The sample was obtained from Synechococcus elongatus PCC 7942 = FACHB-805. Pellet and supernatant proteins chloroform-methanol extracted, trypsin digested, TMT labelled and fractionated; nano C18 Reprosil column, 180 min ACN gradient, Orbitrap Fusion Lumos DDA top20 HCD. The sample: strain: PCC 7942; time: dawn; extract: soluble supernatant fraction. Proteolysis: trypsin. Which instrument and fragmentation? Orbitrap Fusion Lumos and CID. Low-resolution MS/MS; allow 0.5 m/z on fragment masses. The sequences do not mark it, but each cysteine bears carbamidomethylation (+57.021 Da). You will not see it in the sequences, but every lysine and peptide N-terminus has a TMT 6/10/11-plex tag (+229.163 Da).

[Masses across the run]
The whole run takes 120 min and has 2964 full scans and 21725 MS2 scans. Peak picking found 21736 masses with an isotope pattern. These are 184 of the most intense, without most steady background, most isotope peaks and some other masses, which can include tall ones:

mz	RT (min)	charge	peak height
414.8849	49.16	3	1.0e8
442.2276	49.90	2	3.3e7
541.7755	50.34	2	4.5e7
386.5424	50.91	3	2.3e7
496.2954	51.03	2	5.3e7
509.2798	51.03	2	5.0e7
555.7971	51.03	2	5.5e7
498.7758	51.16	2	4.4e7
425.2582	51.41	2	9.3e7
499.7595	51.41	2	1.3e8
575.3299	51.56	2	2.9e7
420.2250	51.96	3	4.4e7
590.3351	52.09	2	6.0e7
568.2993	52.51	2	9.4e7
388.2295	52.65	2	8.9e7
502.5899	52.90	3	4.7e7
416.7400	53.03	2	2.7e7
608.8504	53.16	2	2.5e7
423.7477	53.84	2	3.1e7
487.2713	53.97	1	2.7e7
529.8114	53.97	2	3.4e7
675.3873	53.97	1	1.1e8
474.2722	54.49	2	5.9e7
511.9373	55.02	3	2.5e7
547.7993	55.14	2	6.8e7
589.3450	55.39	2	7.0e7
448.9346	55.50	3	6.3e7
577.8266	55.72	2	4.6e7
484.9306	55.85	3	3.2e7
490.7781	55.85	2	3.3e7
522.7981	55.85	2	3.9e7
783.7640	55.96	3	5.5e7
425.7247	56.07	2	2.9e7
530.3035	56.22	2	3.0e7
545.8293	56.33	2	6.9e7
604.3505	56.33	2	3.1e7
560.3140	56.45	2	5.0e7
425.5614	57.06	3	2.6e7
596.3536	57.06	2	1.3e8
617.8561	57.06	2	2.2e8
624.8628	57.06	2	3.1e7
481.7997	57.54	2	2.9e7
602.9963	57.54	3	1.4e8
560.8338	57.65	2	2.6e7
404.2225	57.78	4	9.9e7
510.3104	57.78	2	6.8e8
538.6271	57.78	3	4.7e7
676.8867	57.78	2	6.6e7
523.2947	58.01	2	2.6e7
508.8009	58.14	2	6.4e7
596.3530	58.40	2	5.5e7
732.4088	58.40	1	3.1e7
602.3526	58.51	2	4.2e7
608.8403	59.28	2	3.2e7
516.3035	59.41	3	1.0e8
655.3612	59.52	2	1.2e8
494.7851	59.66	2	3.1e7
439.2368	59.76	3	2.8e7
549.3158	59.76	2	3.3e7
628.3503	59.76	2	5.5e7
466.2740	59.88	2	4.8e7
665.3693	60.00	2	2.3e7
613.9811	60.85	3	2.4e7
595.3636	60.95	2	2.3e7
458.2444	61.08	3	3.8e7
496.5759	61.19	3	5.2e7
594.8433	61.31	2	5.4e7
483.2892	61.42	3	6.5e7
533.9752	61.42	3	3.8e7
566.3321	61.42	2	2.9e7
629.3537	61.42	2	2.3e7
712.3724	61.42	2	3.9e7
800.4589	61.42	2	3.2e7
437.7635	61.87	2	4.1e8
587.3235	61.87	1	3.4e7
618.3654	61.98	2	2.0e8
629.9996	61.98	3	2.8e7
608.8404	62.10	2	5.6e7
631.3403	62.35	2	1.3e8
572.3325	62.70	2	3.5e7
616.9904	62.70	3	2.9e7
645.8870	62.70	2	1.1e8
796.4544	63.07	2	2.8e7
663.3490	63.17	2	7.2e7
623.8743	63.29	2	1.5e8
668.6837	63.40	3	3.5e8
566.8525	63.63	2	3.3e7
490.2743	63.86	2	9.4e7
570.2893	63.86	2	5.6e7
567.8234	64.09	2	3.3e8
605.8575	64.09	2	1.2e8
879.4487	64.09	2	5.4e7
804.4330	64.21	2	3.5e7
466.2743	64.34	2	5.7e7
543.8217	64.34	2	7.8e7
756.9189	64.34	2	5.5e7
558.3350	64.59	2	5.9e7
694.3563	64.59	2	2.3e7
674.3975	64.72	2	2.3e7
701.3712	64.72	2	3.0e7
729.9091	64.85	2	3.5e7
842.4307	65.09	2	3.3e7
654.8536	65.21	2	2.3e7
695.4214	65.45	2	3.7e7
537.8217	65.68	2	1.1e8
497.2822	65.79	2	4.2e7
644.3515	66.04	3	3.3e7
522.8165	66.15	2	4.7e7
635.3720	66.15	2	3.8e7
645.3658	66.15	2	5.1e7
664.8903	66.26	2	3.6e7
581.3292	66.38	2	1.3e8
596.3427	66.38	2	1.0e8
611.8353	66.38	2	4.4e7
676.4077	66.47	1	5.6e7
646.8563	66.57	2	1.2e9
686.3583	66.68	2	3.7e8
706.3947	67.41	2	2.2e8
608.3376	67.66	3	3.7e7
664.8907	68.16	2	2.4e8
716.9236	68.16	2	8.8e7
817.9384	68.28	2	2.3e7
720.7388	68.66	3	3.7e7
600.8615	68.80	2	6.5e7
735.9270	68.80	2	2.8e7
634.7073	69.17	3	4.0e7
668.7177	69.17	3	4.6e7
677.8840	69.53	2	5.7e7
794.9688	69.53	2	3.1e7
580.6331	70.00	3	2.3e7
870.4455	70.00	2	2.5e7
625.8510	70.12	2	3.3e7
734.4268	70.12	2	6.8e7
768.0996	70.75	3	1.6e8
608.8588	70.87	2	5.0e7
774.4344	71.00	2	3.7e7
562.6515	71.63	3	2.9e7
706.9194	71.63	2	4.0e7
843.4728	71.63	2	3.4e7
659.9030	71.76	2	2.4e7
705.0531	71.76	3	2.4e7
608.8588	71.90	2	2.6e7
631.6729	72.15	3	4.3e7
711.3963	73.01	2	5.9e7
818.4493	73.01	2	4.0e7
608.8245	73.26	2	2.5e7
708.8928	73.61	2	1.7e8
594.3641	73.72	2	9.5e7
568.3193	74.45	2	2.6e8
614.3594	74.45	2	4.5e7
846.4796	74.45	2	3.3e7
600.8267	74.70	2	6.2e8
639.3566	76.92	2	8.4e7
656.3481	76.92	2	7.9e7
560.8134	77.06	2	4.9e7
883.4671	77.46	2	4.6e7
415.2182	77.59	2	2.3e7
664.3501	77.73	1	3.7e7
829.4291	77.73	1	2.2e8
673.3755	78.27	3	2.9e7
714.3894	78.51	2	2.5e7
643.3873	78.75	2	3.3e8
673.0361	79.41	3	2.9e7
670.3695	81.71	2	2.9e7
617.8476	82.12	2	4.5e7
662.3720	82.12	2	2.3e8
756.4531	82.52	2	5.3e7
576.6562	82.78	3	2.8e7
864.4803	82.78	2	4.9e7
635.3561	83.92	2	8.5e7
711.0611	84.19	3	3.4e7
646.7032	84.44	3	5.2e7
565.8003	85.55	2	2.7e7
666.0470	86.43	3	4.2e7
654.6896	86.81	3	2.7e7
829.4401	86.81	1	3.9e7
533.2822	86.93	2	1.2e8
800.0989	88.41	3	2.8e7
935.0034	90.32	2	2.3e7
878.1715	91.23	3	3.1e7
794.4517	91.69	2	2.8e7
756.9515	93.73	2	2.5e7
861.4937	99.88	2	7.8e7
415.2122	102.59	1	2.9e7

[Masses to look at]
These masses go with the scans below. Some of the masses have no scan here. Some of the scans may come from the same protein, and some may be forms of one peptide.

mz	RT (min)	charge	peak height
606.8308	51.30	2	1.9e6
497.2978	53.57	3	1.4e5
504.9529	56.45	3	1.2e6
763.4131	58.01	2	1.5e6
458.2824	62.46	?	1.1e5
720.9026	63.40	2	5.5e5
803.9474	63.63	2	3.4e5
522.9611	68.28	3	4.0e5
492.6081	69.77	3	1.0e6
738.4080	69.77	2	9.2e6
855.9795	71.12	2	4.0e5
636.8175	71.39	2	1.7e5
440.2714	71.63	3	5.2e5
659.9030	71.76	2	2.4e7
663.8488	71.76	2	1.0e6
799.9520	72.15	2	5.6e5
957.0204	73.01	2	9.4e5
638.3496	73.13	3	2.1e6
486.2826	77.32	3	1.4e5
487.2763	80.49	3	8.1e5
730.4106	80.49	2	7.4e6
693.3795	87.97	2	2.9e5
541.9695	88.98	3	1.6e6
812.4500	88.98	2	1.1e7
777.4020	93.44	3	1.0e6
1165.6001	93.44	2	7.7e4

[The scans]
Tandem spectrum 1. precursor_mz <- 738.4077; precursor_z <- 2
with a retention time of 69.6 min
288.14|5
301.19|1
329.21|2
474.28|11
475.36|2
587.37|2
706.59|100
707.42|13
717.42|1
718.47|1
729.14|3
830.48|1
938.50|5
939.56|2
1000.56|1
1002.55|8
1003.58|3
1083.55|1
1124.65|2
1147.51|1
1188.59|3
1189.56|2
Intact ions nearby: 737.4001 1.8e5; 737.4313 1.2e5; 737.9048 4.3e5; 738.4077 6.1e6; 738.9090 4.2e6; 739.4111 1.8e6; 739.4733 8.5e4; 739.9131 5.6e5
Peptide candidates:
* VM(+15.99)GALLGDGEIR (very strong, 99%)
Labelled peaks: 288.14 (y2) | 301.19 (a1) | 329.21 (b1) | 474.28 (y4) | 475.36 (y4 iso1) | 717.42 (b5) | 830.48 (b6) | 1002.55 (b8) | 1003.58 (b8 iso1) | 1188.59 (b10) | 1189.56 (b10 iso1)

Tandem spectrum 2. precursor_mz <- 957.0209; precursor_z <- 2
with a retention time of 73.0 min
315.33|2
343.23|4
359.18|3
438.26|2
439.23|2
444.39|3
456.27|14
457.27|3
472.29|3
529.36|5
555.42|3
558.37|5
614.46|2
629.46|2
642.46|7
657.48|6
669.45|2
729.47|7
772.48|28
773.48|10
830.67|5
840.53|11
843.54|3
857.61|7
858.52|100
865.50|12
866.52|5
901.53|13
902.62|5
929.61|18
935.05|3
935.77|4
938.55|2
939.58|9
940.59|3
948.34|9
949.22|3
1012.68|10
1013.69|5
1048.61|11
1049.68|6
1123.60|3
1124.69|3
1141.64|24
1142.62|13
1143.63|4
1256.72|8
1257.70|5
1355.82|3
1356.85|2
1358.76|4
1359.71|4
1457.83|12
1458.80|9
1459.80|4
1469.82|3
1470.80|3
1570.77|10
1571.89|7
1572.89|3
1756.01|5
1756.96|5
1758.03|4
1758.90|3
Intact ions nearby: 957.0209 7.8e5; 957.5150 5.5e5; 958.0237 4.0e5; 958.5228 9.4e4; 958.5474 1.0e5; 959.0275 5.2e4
Peptide candidates:
* ITNVDEFPVNVPPSR (very strong, 99%)
Labelled peaks: 315.33 (a1) | 343.23 (b1) | 359.18 (y3) | 438.26 (y4-H2O) | 439.23 (y4-NH3) | 444.39 (b2) | 456.27 (y4) | 457.27 (y4 iso1) | 555.42 (y5) | 558.37 (b3) | 629.46 (a4) | 657.48 (b4) | 669.45 (y6) | 772.48 (b5) | 773.48 (b5 iso1) | 865.50 (y8) | 866.52 (y8 iso1) | 901.53 (b6) | 902.62 (b6 iso1) | 948.34 (precursor-H2O(2+)) | 1012.68 (y9) | 1013.69 (y9 iso1) | 1048.61 (b7) | 1049.68 (b7 iso1) | 1123.60 (y10-H2O) | 1141.64 (y10) | 1142.62 (y10 iso1) | 1256.72 (y11) | 1257.70 (y11 iso1) | 1355.82 (y12) | 1356.85 (y12 iso1) | 1358.76 (b10) | 1359.71 (b10 iso1) | 1457.83 (b11) | 1458.80 (b11 iso1) | 1469.82 (y13) | 1470.80 (y13 iso1) | 1570.77 (y14) | 1571.89 (y14 iso1)

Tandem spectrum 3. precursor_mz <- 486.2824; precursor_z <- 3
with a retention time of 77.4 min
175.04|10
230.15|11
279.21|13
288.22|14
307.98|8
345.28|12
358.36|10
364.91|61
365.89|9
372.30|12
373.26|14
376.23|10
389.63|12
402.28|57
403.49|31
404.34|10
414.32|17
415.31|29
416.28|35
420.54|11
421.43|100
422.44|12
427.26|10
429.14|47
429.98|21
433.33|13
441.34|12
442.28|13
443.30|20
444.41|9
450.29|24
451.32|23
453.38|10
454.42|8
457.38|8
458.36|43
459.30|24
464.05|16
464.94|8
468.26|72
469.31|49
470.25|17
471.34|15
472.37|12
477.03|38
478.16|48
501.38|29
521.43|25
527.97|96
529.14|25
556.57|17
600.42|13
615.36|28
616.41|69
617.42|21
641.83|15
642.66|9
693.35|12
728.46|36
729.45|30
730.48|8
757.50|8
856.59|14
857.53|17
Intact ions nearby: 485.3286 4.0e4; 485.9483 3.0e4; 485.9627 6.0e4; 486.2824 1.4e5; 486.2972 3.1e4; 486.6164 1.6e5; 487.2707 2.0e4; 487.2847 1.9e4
Peptide candidates:
* DAAQLLEAQLR (very strong, 99%)
Labelled peaks: 175.04 (y1) | 288.22 (y2) | 345.28 (b1) | 364.91 (b5(2+)) | 416.28 (y3 or b2) | 421.43 (b6(2+)) | 477.03 (b7-H2O(2+) or y8-H2O(2+)) | 521.43 (b8(2+) or y9(2+)) | 615.36 (b4) | 616.41 (y5) | 617.42 (y5 iso1) | 641.83 (b10(2+)) | 728.46 (b5)

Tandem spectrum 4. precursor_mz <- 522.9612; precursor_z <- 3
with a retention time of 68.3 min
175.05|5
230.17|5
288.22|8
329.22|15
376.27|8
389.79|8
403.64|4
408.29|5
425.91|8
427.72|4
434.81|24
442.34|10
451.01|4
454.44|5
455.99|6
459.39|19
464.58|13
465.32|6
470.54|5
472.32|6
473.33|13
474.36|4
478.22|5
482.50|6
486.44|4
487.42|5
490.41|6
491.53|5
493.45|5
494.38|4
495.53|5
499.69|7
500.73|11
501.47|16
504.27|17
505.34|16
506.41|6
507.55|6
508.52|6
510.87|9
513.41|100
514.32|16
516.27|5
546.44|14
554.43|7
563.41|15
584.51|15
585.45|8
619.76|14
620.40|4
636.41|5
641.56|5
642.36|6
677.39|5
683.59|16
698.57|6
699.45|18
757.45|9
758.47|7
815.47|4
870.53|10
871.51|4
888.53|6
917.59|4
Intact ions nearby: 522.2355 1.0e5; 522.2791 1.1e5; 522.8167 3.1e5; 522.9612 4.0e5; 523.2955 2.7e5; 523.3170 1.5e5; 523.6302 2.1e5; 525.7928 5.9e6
Peptide candidates:
* TGLPTPEEALPGR (very strong, 99%)
Labelled peaks: 329.22 (y3) | 434.81 (y8(2+)) | 442.34 (y4) | 473.33 (a3) | 501.47 (b3) | 513.41 (y5) | 514.32 (y5 iso1) | 563.41 (b9(2+)) | 619.76 (b10(2+)) | 642.36 (y6) | 699.45 (b5)

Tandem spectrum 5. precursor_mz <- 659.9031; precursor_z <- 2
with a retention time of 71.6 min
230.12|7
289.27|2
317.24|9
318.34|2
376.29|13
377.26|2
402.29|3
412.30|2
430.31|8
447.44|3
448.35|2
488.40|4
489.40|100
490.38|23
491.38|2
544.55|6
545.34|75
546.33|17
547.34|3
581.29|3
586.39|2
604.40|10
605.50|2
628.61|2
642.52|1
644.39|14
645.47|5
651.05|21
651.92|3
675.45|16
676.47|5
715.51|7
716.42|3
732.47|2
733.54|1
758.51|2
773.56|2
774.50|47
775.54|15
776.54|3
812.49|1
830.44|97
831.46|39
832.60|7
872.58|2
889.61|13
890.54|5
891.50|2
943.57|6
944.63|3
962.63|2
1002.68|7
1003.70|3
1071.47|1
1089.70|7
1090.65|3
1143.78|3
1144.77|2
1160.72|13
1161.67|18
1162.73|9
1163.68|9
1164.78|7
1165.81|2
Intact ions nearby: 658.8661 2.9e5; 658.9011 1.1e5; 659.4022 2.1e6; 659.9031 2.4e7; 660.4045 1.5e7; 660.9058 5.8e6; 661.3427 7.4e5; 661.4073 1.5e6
Peptide candidates:
* SIDVADLK (very strong, 99%)
Labelled peaks: 289.27 (a1) | 317.24 (b1) | 376.29 (y1) | 377.26 (y1 iso1) | 402.29 (a2) | 412.30 (b2-H2O) | 430.31 (b2) | 489.40 (y2) | 490.38 (y2 iso1) | 545.34 (b3) | 546.33 (b3 iso1) | 604.40 (y3) | 605.50 (y3 iso1) | 644.39 (b4) | 645.47 (b4 iso1) | 651.05 (precursor-H2O(2+)) | 675.45 (y4) | 676.47 (y4 iso1) | 715.51 (b5) | 716.42 (b5 iso1) | 774.50 (y5) | 775.54 (y5 iso1) | 812.49 (b6-H2O) | 830.44 (b6) | 831.46 (b6 iso1) | 872.58 (y6-NH3) | 889.61 (y6) | 890.54 (y6 iso1) | 943.57 (b7) | 944.63 (b7 iso1) | 1002.68 (y7) | 1003.70 (y7 iso1)

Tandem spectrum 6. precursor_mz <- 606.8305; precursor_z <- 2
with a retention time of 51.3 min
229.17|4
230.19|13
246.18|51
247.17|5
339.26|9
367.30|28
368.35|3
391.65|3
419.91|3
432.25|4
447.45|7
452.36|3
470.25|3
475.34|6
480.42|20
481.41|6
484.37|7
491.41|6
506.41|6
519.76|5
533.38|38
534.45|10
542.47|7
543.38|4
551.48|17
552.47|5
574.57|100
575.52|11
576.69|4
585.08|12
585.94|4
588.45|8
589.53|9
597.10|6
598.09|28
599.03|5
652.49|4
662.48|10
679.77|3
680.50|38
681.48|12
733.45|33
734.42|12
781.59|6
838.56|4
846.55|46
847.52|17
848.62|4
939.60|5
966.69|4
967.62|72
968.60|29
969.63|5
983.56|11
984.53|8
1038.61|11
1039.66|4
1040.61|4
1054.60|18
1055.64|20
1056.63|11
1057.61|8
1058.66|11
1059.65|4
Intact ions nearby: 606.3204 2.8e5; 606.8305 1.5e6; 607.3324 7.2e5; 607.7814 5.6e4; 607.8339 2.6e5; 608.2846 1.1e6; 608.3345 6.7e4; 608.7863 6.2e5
Peptide candidates:
* HLAETGEAR (very strong, 99%)
Labelled peaks: 229.17 (y2-NH3) | 246.18 (y2) | 339.26 (a1) | 367.30 (b1) | 368.35 (b1 iso1) | 432.25 (y4) | 452.36 (a2) | 480.42 (b2) | 481.41 (b2 iso1) | 533.38 (y5) | 534.45 (y5 iso1) | 551.48 (b3) | 552.47 (b3 iso1) | 598.09 (precursor-H2O(2+)) | 652.49 (a4) | 662.48 (y6 or b4-H2O) | 680.50 (b4) | 681.48 (b4 iso1) | 733.45 (y7) | 734.42 (y7 iso1) | 781.59 (b5) | 838.56 (b6) | 846.55 (y8) | 847.52 (y8 iso1) | 939.60 (a7) | 967.62 (b7) | 968.60 (b7 iso1) | 1038.61 (b8) | 1039.66 (b8 iso1)

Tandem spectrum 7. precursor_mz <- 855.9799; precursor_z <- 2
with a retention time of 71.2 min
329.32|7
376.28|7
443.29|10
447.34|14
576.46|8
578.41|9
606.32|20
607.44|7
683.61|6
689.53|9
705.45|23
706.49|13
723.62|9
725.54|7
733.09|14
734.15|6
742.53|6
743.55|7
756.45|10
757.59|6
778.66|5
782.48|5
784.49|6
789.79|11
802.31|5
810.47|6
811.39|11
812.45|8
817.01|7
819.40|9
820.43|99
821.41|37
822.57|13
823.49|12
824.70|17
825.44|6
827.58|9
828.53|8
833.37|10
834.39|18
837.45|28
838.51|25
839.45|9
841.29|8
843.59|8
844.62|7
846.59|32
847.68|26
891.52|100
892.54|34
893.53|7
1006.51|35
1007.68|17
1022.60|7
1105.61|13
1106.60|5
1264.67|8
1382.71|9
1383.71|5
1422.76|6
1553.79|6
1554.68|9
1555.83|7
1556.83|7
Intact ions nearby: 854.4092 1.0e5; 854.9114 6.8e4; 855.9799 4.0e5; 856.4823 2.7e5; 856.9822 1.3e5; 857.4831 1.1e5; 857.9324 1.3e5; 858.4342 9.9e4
Peptide candidates: unknown

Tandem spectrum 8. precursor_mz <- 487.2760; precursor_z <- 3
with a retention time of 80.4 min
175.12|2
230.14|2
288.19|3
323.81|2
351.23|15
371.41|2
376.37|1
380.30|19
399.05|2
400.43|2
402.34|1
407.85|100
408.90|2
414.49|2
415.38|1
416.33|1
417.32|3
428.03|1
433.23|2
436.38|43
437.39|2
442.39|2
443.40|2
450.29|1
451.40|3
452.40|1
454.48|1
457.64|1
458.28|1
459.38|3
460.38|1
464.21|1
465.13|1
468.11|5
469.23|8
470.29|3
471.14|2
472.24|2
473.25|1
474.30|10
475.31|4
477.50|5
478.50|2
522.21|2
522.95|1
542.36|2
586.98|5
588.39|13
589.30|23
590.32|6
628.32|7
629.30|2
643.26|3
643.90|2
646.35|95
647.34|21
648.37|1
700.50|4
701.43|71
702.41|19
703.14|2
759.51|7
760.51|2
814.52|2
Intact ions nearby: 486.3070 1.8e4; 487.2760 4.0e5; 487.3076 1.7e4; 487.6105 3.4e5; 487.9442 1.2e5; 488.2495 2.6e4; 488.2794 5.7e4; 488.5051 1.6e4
Against scan 1, this peptide measures about 15.99 Da lighter. The peaks in common include scan 1's y2 and y4. Shifted by that mass: scan 1's b5 to 701.43.
Peptide candidates:
* VMGALLGDGEIR (very strong, 99%)
Labelled peaks: 288.19 (y2) | 351.23 (b5(2+)) | 380.30 (y7(2+)) | 407.85 (b6(2+)) | 417.32 (y3) | 436.38 (b7(2+)) | 442.39 (b2-H2O) | 472.24 (y9(2+)) | 474.30 (y4) | 475.31 (y4 iso1) | 586.98 (b10(2+)) | 588.39 (b4) | 589.30 (y5) | 590.32 (y5 iso1) | 628.32 (y6-H2O) | 629.30 (y6-H2O iso1) | 646.35 (y6) | 647.34 (y6 iso1) | 701.43 (b5) | 702.41 (b5 iso1) | 759.51 (y7) | 760.51 (y7 iso1)

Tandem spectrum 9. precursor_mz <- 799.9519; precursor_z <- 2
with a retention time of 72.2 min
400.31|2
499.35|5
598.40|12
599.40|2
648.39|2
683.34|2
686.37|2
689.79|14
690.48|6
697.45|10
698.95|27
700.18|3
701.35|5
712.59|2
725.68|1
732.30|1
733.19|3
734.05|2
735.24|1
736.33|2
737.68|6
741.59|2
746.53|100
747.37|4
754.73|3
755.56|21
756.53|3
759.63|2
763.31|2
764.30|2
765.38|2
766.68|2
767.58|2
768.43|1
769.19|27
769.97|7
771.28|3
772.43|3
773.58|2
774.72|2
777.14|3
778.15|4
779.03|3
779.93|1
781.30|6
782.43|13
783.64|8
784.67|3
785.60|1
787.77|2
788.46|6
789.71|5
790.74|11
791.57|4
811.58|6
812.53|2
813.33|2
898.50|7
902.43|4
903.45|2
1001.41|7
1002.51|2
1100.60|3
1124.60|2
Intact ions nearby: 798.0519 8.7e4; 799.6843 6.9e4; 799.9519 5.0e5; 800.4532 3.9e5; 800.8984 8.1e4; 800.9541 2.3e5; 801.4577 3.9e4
Peptide candidates:
* GIVVVNSPEGNTIA (very strong, 99%)
Labelled peaks: 499.35 (b3) | 598.40 (b4) | 599.40 (b4 iso1) | 697.45 (b5) | 701.35 (y7) | 771.28 (y8-NH3) | 788.46 (y8) | 790.74 (precursor-H2O(2+)) | 811.58 (b6) | 812.53 (b6 iso1) | 898.50 (b7) | 902.43 (y9) | 903.45 (y9 iso1) | 1001.41 (y10) | 1002.51 (y10 iso1) | 1100.60 (y11)

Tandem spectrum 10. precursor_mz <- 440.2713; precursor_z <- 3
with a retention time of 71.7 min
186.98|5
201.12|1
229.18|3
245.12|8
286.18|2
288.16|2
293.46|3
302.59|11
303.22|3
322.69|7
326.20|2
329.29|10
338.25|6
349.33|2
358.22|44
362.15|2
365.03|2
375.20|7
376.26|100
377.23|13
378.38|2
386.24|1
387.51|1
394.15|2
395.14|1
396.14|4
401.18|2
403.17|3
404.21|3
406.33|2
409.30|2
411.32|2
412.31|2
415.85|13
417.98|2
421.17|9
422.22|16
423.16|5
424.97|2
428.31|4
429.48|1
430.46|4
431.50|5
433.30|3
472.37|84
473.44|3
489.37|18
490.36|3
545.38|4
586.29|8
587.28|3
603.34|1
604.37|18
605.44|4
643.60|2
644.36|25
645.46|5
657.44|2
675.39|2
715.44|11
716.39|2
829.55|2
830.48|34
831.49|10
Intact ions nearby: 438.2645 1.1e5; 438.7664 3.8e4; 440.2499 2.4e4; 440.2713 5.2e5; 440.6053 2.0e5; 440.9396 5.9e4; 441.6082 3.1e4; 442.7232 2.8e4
Same neutral mass as scan 5, at another charge and at about the same time. Shared peaks include scan 5's b3, b4, b5, b6, y1, y2, y3 and y4.
Peptide candidates:
* SIDVADLK (very strong, 99%)
Labelled peaks: 245.12 (y2(2+)) | 322.69 (b4(2+)) | 329.29 (y4-H2O(2+)) | 338.25 (y4(2+)) | 358.22 (b5(2+)) | 376.26 (y1) | 377.23 (y1 iso1) | 415.85 (b6(2+)) | 472.37 (b7(2+)) | 489.37 (y2) | 490.36 (y2 iso1) | 545.38 (b3) | 586.29 (y3-H2O) | 587.28 (y3-H2O iso1) | 604.37 (y3) | 605.44 (y3 iso1) | 644.36 (b4) | 645.46 (b4 iso1) | 657.44 (y4-H2O) | 675.39 (y4) | 715.44 (b5) | 716.39 (b5 iso1) | 830.48 (b6) | 831.49 (b6 iso1)

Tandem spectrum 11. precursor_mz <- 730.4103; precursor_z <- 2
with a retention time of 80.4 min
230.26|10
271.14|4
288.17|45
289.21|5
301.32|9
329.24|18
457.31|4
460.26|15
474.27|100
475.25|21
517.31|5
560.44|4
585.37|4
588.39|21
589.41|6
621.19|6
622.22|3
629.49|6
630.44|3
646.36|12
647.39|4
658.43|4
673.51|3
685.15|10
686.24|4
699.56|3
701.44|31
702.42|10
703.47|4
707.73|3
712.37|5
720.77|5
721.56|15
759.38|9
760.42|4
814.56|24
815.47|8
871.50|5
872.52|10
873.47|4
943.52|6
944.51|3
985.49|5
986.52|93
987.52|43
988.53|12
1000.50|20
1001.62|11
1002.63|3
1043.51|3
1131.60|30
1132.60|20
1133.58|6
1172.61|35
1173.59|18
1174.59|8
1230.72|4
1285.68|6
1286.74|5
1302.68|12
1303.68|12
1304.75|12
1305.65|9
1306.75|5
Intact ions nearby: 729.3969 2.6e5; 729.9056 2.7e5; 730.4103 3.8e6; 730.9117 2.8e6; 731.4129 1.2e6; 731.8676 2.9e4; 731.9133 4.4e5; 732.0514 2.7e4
The same neutral mass as scan 8, in a different charge state and at about the same time. Shared peaks include scan 8's b4, b5, y2, y4, y6 and y7.
Peptide candidates:
* VMGALLGDGEIR (very strong, 99%)
Labelled peaks: 271.14 (y2-NH3) | 288.17 (y2) | 301.32 (a1) | 329.24 (b1) | 457.31 (y4-NH3) | 460.26 (b2) | 474.27 (y4) | 475.25 (y4 iso1) | 517.31 (b3) | 560.44 (a4) | 588.39 (b4) | 646.36 (y6) | 647.39 (y6 iso1) | 673.51 (a5) | 701.44 (b5) | 702.42 (b5 iso1) | 721.56 (precursor-H2O(2+)) | 759.38 (y7) | 760.42 (y7 iso1) | 814.56 (b6) | 815.47 (b6 iso1) | 871.50 (b7) | 872.52 (y8) | 873.47 (y8 iso1) | 943.52 (y9) | 944.51 (y9 iso1) | 986.52 (b8) | 987.52 (b8 iso1) | 1000.50 (y10) | 1001.62 (y10 iso1) | 1043.51 (b9) | 1131.60 (y11) | 1132.60 (y11 iso1) | 1172.61 (b10) | 1173.59 (b10 iso1) | 1285.68 (b11) | 1286.74 (b11 iso1)

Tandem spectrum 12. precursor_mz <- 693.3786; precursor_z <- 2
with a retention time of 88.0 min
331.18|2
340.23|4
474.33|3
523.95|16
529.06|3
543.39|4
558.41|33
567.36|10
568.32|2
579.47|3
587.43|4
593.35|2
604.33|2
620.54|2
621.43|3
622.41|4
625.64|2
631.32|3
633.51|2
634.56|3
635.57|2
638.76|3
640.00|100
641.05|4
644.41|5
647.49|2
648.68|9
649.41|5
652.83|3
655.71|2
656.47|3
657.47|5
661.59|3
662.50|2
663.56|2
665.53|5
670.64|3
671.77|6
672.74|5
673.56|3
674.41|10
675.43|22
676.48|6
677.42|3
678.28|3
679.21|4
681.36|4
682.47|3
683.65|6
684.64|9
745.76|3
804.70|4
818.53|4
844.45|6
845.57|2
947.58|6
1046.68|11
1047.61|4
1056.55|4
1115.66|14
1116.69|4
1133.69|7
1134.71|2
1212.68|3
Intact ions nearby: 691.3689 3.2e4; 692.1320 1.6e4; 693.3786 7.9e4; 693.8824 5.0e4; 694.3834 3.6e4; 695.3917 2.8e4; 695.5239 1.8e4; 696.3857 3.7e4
Peptide candidates:
* FLTNIEVSYA (strong, 90%)
Labelled peaks: 340.23 (y3) | 681.36 (y6) | 684.64 (precursor-H2O(2+)) | 818.53 (b5) | 947.58 (b6) | 1046.68 (b7) | 1047.61 (b7 iso1) | 1115.66 (b8-H2O) | 1133.69 (b8) | 1134.71 (b8 iso1)

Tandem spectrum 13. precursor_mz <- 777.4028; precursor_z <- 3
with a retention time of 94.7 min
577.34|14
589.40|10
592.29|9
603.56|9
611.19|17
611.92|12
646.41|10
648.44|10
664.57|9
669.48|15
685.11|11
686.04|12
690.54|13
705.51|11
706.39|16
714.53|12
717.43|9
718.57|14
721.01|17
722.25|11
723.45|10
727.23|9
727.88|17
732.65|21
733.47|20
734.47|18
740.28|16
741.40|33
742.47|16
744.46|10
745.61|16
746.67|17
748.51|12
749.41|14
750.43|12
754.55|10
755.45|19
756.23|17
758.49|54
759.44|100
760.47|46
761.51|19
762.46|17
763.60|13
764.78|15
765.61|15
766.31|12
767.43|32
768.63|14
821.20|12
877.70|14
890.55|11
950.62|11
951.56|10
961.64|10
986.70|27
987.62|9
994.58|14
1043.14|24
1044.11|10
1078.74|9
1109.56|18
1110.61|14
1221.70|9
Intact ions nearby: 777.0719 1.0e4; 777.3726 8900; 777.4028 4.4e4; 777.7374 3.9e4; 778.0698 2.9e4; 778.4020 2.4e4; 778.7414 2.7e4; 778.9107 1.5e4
Peptide candidates:
* TSTSQLFDPYAEALM(+15.99)AIAR (strong, 90%)
Labelled peaks: 577.34 (y5) | 690.54 (y6) | 717.43 (b5-NH3) | 721.01 (b11(2+)) | 821.20 (b13(2+)) | 877.70 (b14(2+)) | 890.55 (y8) | 961.64 (y9) | 986.70 (b16(2+)) | 994.58 (b7) | 1043.14 (b17(2+)) | 1078.74 (b18(2+)) | 1109.56 (b8) | 1110.61 (b8 iso1) | 1221.70 (y11)

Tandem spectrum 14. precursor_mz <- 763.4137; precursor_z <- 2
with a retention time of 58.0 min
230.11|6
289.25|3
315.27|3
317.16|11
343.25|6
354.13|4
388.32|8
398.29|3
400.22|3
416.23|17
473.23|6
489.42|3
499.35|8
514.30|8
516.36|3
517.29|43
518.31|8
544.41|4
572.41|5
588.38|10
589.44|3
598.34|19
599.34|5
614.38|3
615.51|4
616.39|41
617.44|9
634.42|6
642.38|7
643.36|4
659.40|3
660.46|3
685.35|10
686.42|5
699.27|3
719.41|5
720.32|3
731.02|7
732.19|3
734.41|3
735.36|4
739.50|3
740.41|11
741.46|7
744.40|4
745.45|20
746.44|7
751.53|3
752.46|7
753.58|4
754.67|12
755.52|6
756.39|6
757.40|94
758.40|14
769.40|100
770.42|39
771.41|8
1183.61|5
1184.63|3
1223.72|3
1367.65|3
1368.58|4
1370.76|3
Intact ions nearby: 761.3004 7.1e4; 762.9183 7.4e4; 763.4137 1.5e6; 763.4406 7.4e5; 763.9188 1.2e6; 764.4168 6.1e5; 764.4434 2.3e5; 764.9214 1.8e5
Peptide candidates:
* LGNQDPQQLQR (strong, 90%)
Labelled peaks: 315.27 (a1) | 343.25 (b1) | 398.29 (y3-H2O) | 400.22 (b2) | 416.23 (y3) | 514.30 (b3) | 544.41 (y4) | 614.38 (a4) | 642.38 (b4) | 739.50 (b5-H2O) | 740.41 (b5-NH3) | 752.46 (y6-NH3) | 753.58 (y6-NH3 iso1) | 754.67 (precursor-H2O(2+)) | 757.40 (b5) | 758.40 (b5 iso1) | 769.40 (y6) | 770.42 (y6 iso1) | 1183.61 (y10) | 1184.63 (y10 iso1) | 1223.72 (b9)

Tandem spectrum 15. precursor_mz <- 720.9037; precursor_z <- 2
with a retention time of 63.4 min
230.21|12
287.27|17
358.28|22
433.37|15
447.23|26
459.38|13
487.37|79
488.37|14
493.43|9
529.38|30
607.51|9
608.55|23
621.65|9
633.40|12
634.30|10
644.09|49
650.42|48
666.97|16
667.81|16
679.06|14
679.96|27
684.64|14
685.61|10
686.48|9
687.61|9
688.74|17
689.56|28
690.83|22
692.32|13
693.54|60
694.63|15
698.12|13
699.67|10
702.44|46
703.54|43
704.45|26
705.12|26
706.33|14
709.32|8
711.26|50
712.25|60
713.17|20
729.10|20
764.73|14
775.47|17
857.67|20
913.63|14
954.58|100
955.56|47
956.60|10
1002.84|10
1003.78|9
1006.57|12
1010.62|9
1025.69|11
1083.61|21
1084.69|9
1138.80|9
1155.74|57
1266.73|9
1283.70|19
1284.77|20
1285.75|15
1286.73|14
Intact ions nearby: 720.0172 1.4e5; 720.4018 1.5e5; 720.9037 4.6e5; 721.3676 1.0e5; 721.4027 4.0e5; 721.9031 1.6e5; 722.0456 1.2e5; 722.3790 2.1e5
Peptide candidates:
* QEPQLEALQR (very strong, 99%)
Labelled peaks: 358.28 (b1) | 459.38 (a2) | 487.37 (y4 or b2) | 712.25 (precursor-H2O(2+)) | 857.67 (y7) | 954.58 (y8) | 955.56 (y8 iso1) | 1025.69 (b7) | 1083.61 (y9) | 1084.69 (y9 iso1) | 1138.80 (b8) | 1266.73 (b9)

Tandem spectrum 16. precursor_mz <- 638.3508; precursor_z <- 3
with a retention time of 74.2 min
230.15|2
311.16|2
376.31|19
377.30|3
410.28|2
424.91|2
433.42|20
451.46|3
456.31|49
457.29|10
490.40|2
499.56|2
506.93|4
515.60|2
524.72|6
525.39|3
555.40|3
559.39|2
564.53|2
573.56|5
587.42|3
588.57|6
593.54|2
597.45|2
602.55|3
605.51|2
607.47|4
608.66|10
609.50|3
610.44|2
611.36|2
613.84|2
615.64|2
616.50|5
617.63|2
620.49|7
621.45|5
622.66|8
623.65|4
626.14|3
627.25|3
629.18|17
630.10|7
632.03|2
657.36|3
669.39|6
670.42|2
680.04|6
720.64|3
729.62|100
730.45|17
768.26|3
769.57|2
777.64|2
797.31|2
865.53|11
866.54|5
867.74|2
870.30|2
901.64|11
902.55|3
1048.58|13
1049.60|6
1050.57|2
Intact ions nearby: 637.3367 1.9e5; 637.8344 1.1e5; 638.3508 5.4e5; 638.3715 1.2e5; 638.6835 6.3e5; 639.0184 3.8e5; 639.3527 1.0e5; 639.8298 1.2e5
The same neutral mass as scan 2, at another charge. Shared peaks include scan 2's b4, b6, b7, y4, y5, y6 and y8.
Peptide candidates:
* ITNVDEFPVNVPPSR (very strong, 99%)
Labelled peaks: 433.42 (y8(2+)) | 456.31 (y4) | 457.29 (y4 iso1) | 506.93 (y9(2+)) | 555.40 (y5) | 629.18 (y11(2+)) | 657.36 (b4) | 669.39 (y6) | 670.42 (y6 iso1) | 680.04 (b10(2+)) | 729.62 (b11(2+)) | 865.53 (y8) | 866.54 (y8 iso1) | 901.64 (b6) | 902.55 (b6 iso1) | 1048.58 (b7) | 1049.60 (b7 iso1)

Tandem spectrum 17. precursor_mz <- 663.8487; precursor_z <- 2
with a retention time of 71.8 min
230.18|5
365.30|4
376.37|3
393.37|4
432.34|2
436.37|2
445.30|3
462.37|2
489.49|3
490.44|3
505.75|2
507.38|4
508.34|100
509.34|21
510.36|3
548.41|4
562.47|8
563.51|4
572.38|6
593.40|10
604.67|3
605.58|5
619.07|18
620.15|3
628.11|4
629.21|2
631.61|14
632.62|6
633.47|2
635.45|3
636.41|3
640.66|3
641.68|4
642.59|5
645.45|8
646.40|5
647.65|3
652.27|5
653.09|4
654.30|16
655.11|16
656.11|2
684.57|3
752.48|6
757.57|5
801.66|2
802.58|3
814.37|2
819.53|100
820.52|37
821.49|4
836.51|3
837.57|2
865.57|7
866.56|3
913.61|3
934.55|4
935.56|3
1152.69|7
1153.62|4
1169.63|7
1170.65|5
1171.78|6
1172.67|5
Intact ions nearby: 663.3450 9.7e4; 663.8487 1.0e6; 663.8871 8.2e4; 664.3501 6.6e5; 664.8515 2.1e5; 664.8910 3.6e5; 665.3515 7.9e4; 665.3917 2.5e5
Peptide candidates:
* YDPFISAER (very strong, 99%)
Labelled peaks: 365.30 (a1) | 393.37 (b1) | 445.30 (y4-NH3) | 462.37 (y4) | 490.44 (b2-H2O) | 508.34 (b2) | 509.34 (b2 iso1) | 655.11 (precursor-H2O(2+)) | 752.48 (b4) | 802.58 (y7-NH3) | 819.53 (y7) | 820.52 (y7 iso1) | 865.57 (b5) | 866.56 (b5 iso1) | 1152.69 (b8) | 1153.62 (b8 iso1)

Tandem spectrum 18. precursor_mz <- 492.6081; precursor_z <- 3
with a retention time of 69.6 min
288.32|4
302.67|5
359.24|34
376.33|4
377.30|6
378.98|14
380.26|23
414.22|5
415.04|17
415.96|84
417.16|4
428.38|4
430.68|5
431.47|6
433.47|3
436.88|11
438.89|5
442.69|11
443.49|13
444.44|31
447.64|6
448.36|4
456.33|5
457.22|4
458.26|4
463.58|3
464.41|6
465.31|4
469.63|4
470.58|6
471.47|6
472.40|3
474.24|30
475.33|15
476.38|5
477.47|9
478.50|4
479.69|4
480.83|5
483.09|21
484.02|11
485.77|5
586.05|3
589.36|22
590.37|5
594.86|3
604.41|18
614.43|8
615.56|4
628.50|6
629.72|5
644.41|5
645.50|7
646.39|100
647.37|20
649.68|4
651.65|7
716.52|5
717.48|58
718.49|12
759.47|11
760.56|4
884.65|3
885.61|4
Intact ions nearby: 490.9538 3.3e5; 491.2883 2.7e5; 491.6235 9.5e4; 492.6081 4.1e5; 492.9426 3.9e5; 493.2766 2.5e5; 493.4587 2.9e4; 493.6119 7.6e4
Same neutral mass as scan 1, in a different charge state and at about the same time. The peaks in common include that scan's b5, y2 and y4.
Peptide candidates:
* VM(+15.99)GALLGDGEIR (very strong, 99%)
Labelled peaks: 288.32 (y2) | 359.24 (b5(2+)) | 380.26 (y7(2+)) | 415.96 (b6(2+)) | 436.88 (y8(2+)) | 444.44 (b7(2+)) | 448.36 (a2) | 456.33 (y4-H2O) | 474.24 (y4) | 589.36 (y5) | 590.37 (y5 iso1) | 604.41 (b4) | 646.39 (y6) | 647.37 (y6 iso1) | 717.48 (b5) | 718.49 (b5 iso1) | 759.47 (y7) | 760.56 (y7 iso1)

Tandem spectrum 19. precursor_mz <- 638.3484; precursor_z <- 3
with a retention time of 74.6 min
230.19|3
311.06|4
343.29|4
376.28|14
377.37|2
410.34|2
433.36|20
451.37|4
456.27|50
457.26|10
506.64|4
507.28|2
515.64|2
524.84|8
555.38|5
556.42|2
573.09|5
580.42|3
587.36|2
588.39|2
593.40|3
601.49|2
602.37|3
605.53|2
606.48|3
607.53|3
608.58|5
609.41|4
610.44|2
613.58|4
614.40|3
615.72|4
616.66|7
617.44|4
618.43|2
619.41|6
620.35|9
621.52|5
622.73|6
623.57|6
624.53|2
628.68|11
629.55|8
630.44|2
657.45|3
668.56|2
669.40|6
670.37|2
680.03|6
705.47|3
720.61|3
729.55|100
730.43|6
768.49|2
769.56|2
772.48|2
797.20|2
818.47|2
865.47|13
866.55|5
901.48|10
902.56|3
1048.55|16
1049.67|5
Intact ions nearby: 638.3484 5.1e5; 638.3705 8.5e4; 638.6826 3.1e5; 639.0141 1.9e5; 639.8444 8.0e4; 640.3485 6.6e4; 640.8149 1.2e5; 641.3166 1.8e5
Same neutral mass as scan 2, at another charge, but 2 min later. The peaks in common include scan 2's b4, b5, b6, b7, y4, y5, y6 and y8.
Peptide candidates:
* ITNVDEFPVNVPPSR (very strong, 99%)
Labelled peaks: 343.29 (b1) | 433.36 (y8(2+)) | 456.27 (y4) | 457.26 (y4 iso1) | 524.84 (b7(2+)) | 555.38 (y5) | 556.42 (y5 iso1) | 628.68 (y11(2+)) | 657.45 (b4) | 669.40 (y6) | 670.37 (y6 iso1) | 729.55 (b11(2+)) | 768.49 (y7) | 772.48 (b5) | 865.47 (y8) | 866.55 (y8 iso1) | 901.48 (b6) | 902.56 (b6 iso1) | 1048.55 (b7) | 1049.67 (b7 iso1)

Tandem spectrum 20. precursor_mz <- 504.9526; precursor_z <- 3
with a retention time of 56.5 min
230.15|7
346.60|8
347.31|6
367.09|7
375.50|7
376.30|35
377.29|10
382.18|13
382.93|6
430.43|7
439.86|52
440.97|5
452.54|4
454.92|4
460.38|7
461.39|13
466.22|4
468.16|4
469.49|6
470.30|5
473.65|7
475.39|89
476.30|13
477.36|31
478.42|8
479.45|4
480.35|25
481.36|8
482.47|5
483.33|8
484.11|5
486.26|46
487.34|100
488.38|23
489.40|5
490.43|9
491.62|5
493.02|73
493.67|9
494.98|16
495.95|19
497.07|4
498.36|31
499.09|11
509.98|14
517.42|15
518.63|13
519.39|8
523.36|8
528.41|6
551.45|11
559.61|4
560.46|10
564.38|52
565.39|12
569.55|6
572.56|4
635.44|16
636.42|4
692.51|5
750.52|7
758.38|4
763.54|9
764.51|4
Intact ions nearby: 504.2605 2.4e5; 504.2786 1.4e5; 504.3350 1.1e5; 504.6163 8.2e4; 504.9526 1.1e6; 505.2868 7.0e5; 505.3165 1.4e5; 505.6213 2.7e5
Peptide candidates:
* HIPDAN(+0.98)ASTK (very strong, 99%)
Labelled peaks: 376.30 (y1) | 377.29 (y1 iso1) | 382.18 (b5(2+)) | 439.86 (b6(2+)) | 475.39 (b7(2+)) | 477.36 (y2) | 478.42 (y2 iso1) | 480.35 (b2) | 481.36 (b2 iso1) | 499.09 (precursor-H2O(3+)) | 509.98 (b8-H2O(2+)) | 517.42 (y8(2+)) | 564.38 (y3) | 565.39 (y3 iso1) | 635.44 (y4) | 636.42 (y4 iso1) | 692.51 (b4) | 750.52 (y5) | 763.54 (b5) | 764.51 (b5 iso1)

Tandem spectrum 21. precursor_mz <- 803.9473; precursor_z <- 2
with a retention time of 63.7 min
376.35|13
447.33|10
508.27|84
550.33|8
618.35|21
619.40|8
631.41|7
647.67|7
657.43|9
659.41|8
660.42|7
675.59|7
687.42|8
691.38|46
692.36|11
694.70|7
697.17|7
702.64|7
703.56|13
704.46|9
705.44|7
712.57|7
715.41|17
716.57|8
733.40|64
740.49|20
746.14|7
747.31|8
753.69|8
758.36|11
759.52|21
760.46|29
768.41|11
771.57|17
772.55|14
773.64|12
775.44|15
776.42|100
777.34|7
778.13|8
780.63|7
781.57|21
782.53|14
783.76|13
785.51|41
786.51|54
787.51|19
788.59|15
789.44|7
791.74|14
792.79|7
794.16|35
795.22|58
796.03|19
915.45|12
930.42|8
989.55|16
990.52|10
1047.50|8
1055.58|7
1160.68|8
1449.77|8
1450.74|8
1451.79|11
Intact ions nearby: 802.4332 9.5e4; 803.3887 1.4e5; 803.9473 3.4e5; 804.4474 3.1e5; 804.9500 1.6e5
Peptide candidates:
* CLDETQAIAK (strong, 85%)
* another sequence or form (very weak, 15%)
Labelled peaks: 376.35 (y1) | 447.33 (y2) | 618.35 (b3) | 619.40 (b3 iso1) | 631.41 (y4) | 747.31 (b4) | 759.52 (y5) | 795.22 (precursor-H2O(2+)) | 989.55 (y7) | 990.52 (y7 iso1) | 1047.50 (b7) | 1160.68 (b8)

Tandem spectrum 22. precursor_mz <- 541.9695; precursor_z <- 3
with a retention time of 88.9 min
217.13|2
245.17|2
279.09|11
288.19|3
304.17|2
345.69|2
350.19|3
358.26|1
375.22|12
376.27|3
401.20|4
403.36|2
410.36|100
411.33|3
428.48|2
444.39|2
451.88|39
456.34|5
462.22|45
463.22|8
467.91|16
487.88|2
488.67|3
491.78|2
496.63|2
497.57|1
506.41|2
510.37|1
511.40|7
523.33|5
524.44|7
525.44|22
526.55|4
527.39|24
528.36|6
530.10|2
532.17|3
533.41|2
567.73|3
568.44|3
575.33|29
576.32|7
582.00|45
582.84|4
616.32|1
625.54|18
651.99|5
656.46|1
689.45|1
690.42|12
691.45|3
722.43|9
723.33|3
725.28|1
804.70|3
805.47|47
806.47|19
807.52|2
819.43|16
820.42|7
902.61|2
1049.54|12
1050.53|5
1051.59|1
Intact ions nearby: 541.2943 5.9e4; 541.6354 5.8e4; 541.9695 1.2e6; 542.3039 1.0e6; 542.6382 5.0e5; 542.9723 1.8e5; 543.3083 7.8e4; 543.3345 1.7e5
Compared with scan 17, the neutral mass is about 297.20 Da heavier. Recurring here: that scan's y4 and y7. Shifted by that mass: scan 17's b1 to 690.42 (b4 here), b2 to 805.47 (b5 here), b4 to 1049.54 (b7 here).
Peptide candidates:
* LLAYDPFISAER (very strong, 99%)
Labelled peaks: 288.19 (y5(2+)) | 304.17 (y2) | 375.22 (y3) | 376.27 (y3 iso1) | 401.20 (y7-H2O(2+)) | 410.36 (y7(2+)) | 451.88 (b6(2+)) | 456.34 (b2) | 462.22 (y4) | 463.22 (y4 iso1) | 467.91 (y8(2+)) | 525.44 (b7(2+)) | 527.39 (b3) | 528.36 (b3 iso1) | 575.33 (y5) | 576.32 (y5 iso1) | 582.00 (b8(2+)) | 625.54 (b9(2+)) | 651.99 (b10-H2O(2+)) | 690.42 (b4) | 691.45 (b4 iso1) | 722.43 (y6) | 723.33 (y6 iso1) | 805.47 (b5) | 806.47 (b5 iso1) | 819.43 (y7) | 820.42 (y7 iso1) | 902.61 (b6) | 1049.54 (b7) | 1050.53 (b7 iso1)

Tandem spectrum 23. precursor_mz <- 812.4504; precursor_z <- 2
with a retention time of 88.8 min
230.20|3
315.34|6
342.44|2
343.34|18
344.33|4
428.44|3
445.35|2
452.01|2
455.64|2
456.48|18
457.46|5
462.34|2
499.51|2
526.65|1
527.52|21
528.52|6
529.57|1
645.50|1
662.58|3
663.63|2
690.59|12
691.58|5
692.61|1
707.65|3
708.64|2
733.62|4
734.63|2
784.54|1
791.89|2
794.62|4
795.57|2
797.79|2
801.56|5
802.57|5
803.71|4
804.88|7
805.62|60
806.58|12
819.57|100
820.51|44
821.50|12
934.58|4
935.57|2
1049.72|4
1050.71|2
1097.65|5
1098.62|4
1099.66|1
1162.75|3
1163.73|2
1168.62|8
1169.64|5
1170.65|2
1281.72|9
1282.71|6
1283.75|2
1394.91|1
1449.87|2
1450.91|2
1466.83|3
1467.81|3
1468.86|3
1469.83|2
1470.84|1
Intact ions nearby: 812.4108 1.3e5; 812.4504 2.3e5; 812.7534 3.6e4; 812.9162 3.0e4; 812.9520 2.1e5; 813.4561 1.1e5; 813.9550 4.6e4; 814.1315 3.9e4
The same neutral mass as scan 22, at another charge and at about the same time. Recurring here: scan 22's b2, b3, b4, b5, b7, y4 and y7.
Peptide candidates:
* LLAYDPFISAER (very strong, 99%)
Labelled peaks: 315.34 (a1) | 343.34 (b1) | 428.44 (a2) | 456.48 (b2) | 457.46 (b2 iso1) | 462.34 (y4) | 499.51 (a3) | 527.52 (b3) | 528.52 (b3 iso1) | 662.58 (a4) | 690.59 (b4) | 691.58 (b4 iso1) | 801.56 (y7-H2O) | 805.62 (b5) | 806.58 (b5 iso1) | 819.57 (y7) | 820.51 (y7 iso1) | 934.58 (y8) | 935.57 (y8 iso1) | 1049.72 (b7) | 1050.71 (b7 iso1) | 1097.65 (y9) | 1098.62 (y9 iso1) | 1162.75 (b8) | 1163.73 (b8 iso1) | 1168.62 (y10) | 1169.64 (y10 iso1) | 1281.72 (y11) | 1282.71 (y11 iso1) | 1449.87 (b11) | 1450.91 (b11 iso1)

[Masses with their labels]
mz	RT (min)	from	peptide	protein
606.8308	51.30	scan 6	HLAETGEAR	DUF1400 domain-containing protein (Q31JY0)
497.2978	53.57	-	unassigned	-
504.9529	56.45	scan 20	HIPDAN(+0.98)ASTK	D-3-phosphoglycerate dehydrogenase (Q31N38)
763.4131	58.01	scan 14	LGNQDPQQLQR	DUF1400 domain-containing protein (Q31JY0)
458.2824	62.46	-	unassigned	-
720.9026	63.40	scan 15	QEPQLEALQR	FAD dependent oxidoreductase (Q31S93)
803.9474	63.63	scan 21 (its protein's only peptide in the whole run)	CLDETQAIAK	Thioredoxin domain-containing protein (Q31MF9) (rests on one peptide)
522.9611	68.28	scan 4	TGLPTPEEALPGR	msrA
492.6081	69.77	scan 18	VM(+15.99)GALLGDGEIR	D-3-phosphoglycerate dehydrogenase (Q31N38)
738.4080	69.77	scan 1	VM(+15.99)GALLGDGEIR	D-3-phosphoglycerate dehydrogenase (Q31N38)
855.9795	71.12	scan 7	unassigned	-
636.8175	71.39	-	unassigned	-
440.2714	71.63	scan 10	SIDVADLK	DUF1400 domain-containing protein (Q31JY0)
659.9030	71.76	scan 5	SIDVADLK	DUF1400 domain-containing protein (Q31JY0)
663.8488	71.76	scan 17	YDPFISAER	D-3-phosphoglycerate dehydrogenase (Q31N38)
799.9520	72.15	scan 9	GIVVVNSPEGNTIA	D-3-phosphoglycerate dehydrogenase (Q31N38)
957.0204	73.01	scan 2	ITNVDEFPVNVPPSR	D-3-phosphoglycerate dehydrogenase (Q31N38)
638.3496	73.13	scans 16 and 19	ITNVDEFPVNVPPSR	D-3-phosphoglycerate dehydrogenase (Q31N38)
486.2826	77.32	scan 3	DAAQLLEAQLR	FAD dependent oxidoreductase (Q31S93)
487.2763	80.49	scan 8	VMGALLGDGEIR	D-3-phosphoglycerate dehydrogenase (Q31N38)
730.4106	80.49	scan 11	VMGALLGDGEIR	D-3-phosphoglycerate dehydrogenase (Q31N38)
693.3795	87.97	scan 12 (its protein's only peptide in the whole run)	FLTNIEVSYA	HicB-like antitoxin of toxin-antitoxin system domain-containing protein (Q31PW8) (rests on one peptide)
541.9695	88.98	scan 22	LLAYDPFISAER	D-3-phosphoglycerate dehydrogenase (Q31N38)
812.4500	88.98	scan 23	LLAYDPFISAER	D-3-phosphoglycerate dehydrogenase (Q31N38)
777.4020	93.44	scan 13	TSTSQLFDPYAEALM(+15.99)AIAR	atpH
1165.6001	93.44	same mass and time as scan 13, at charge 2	TSTSQLFDPYAEALM(+15.99)AIAR	atpH

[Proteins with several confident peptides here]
- Scans 1, 2, 8, 9, 11, 16, 17, 18, 19, 20, 22 and 23: 6 peptides of D-3-phosphoglycerate dehydrogenase (Synpcc7942_1501, Q31N38). These scans cover residues 103-116, 131-140, 182-193 and 446-472 of its 546 residues.
- Scans 3 and 15: 2 peptides of FAD dependent oxidoreductase (Synpcc7942_0044, Q31S93). These scans cover residues 126-136 and 627-636 of its 660 residues.
- Scans 5, 6, 10 and 14: 3 peptides of DUF1400 domain-containing protein (Synpcc7942_2609, Q31JY0). These scans cover residues 38-54 and 63-73 of its 176 residues.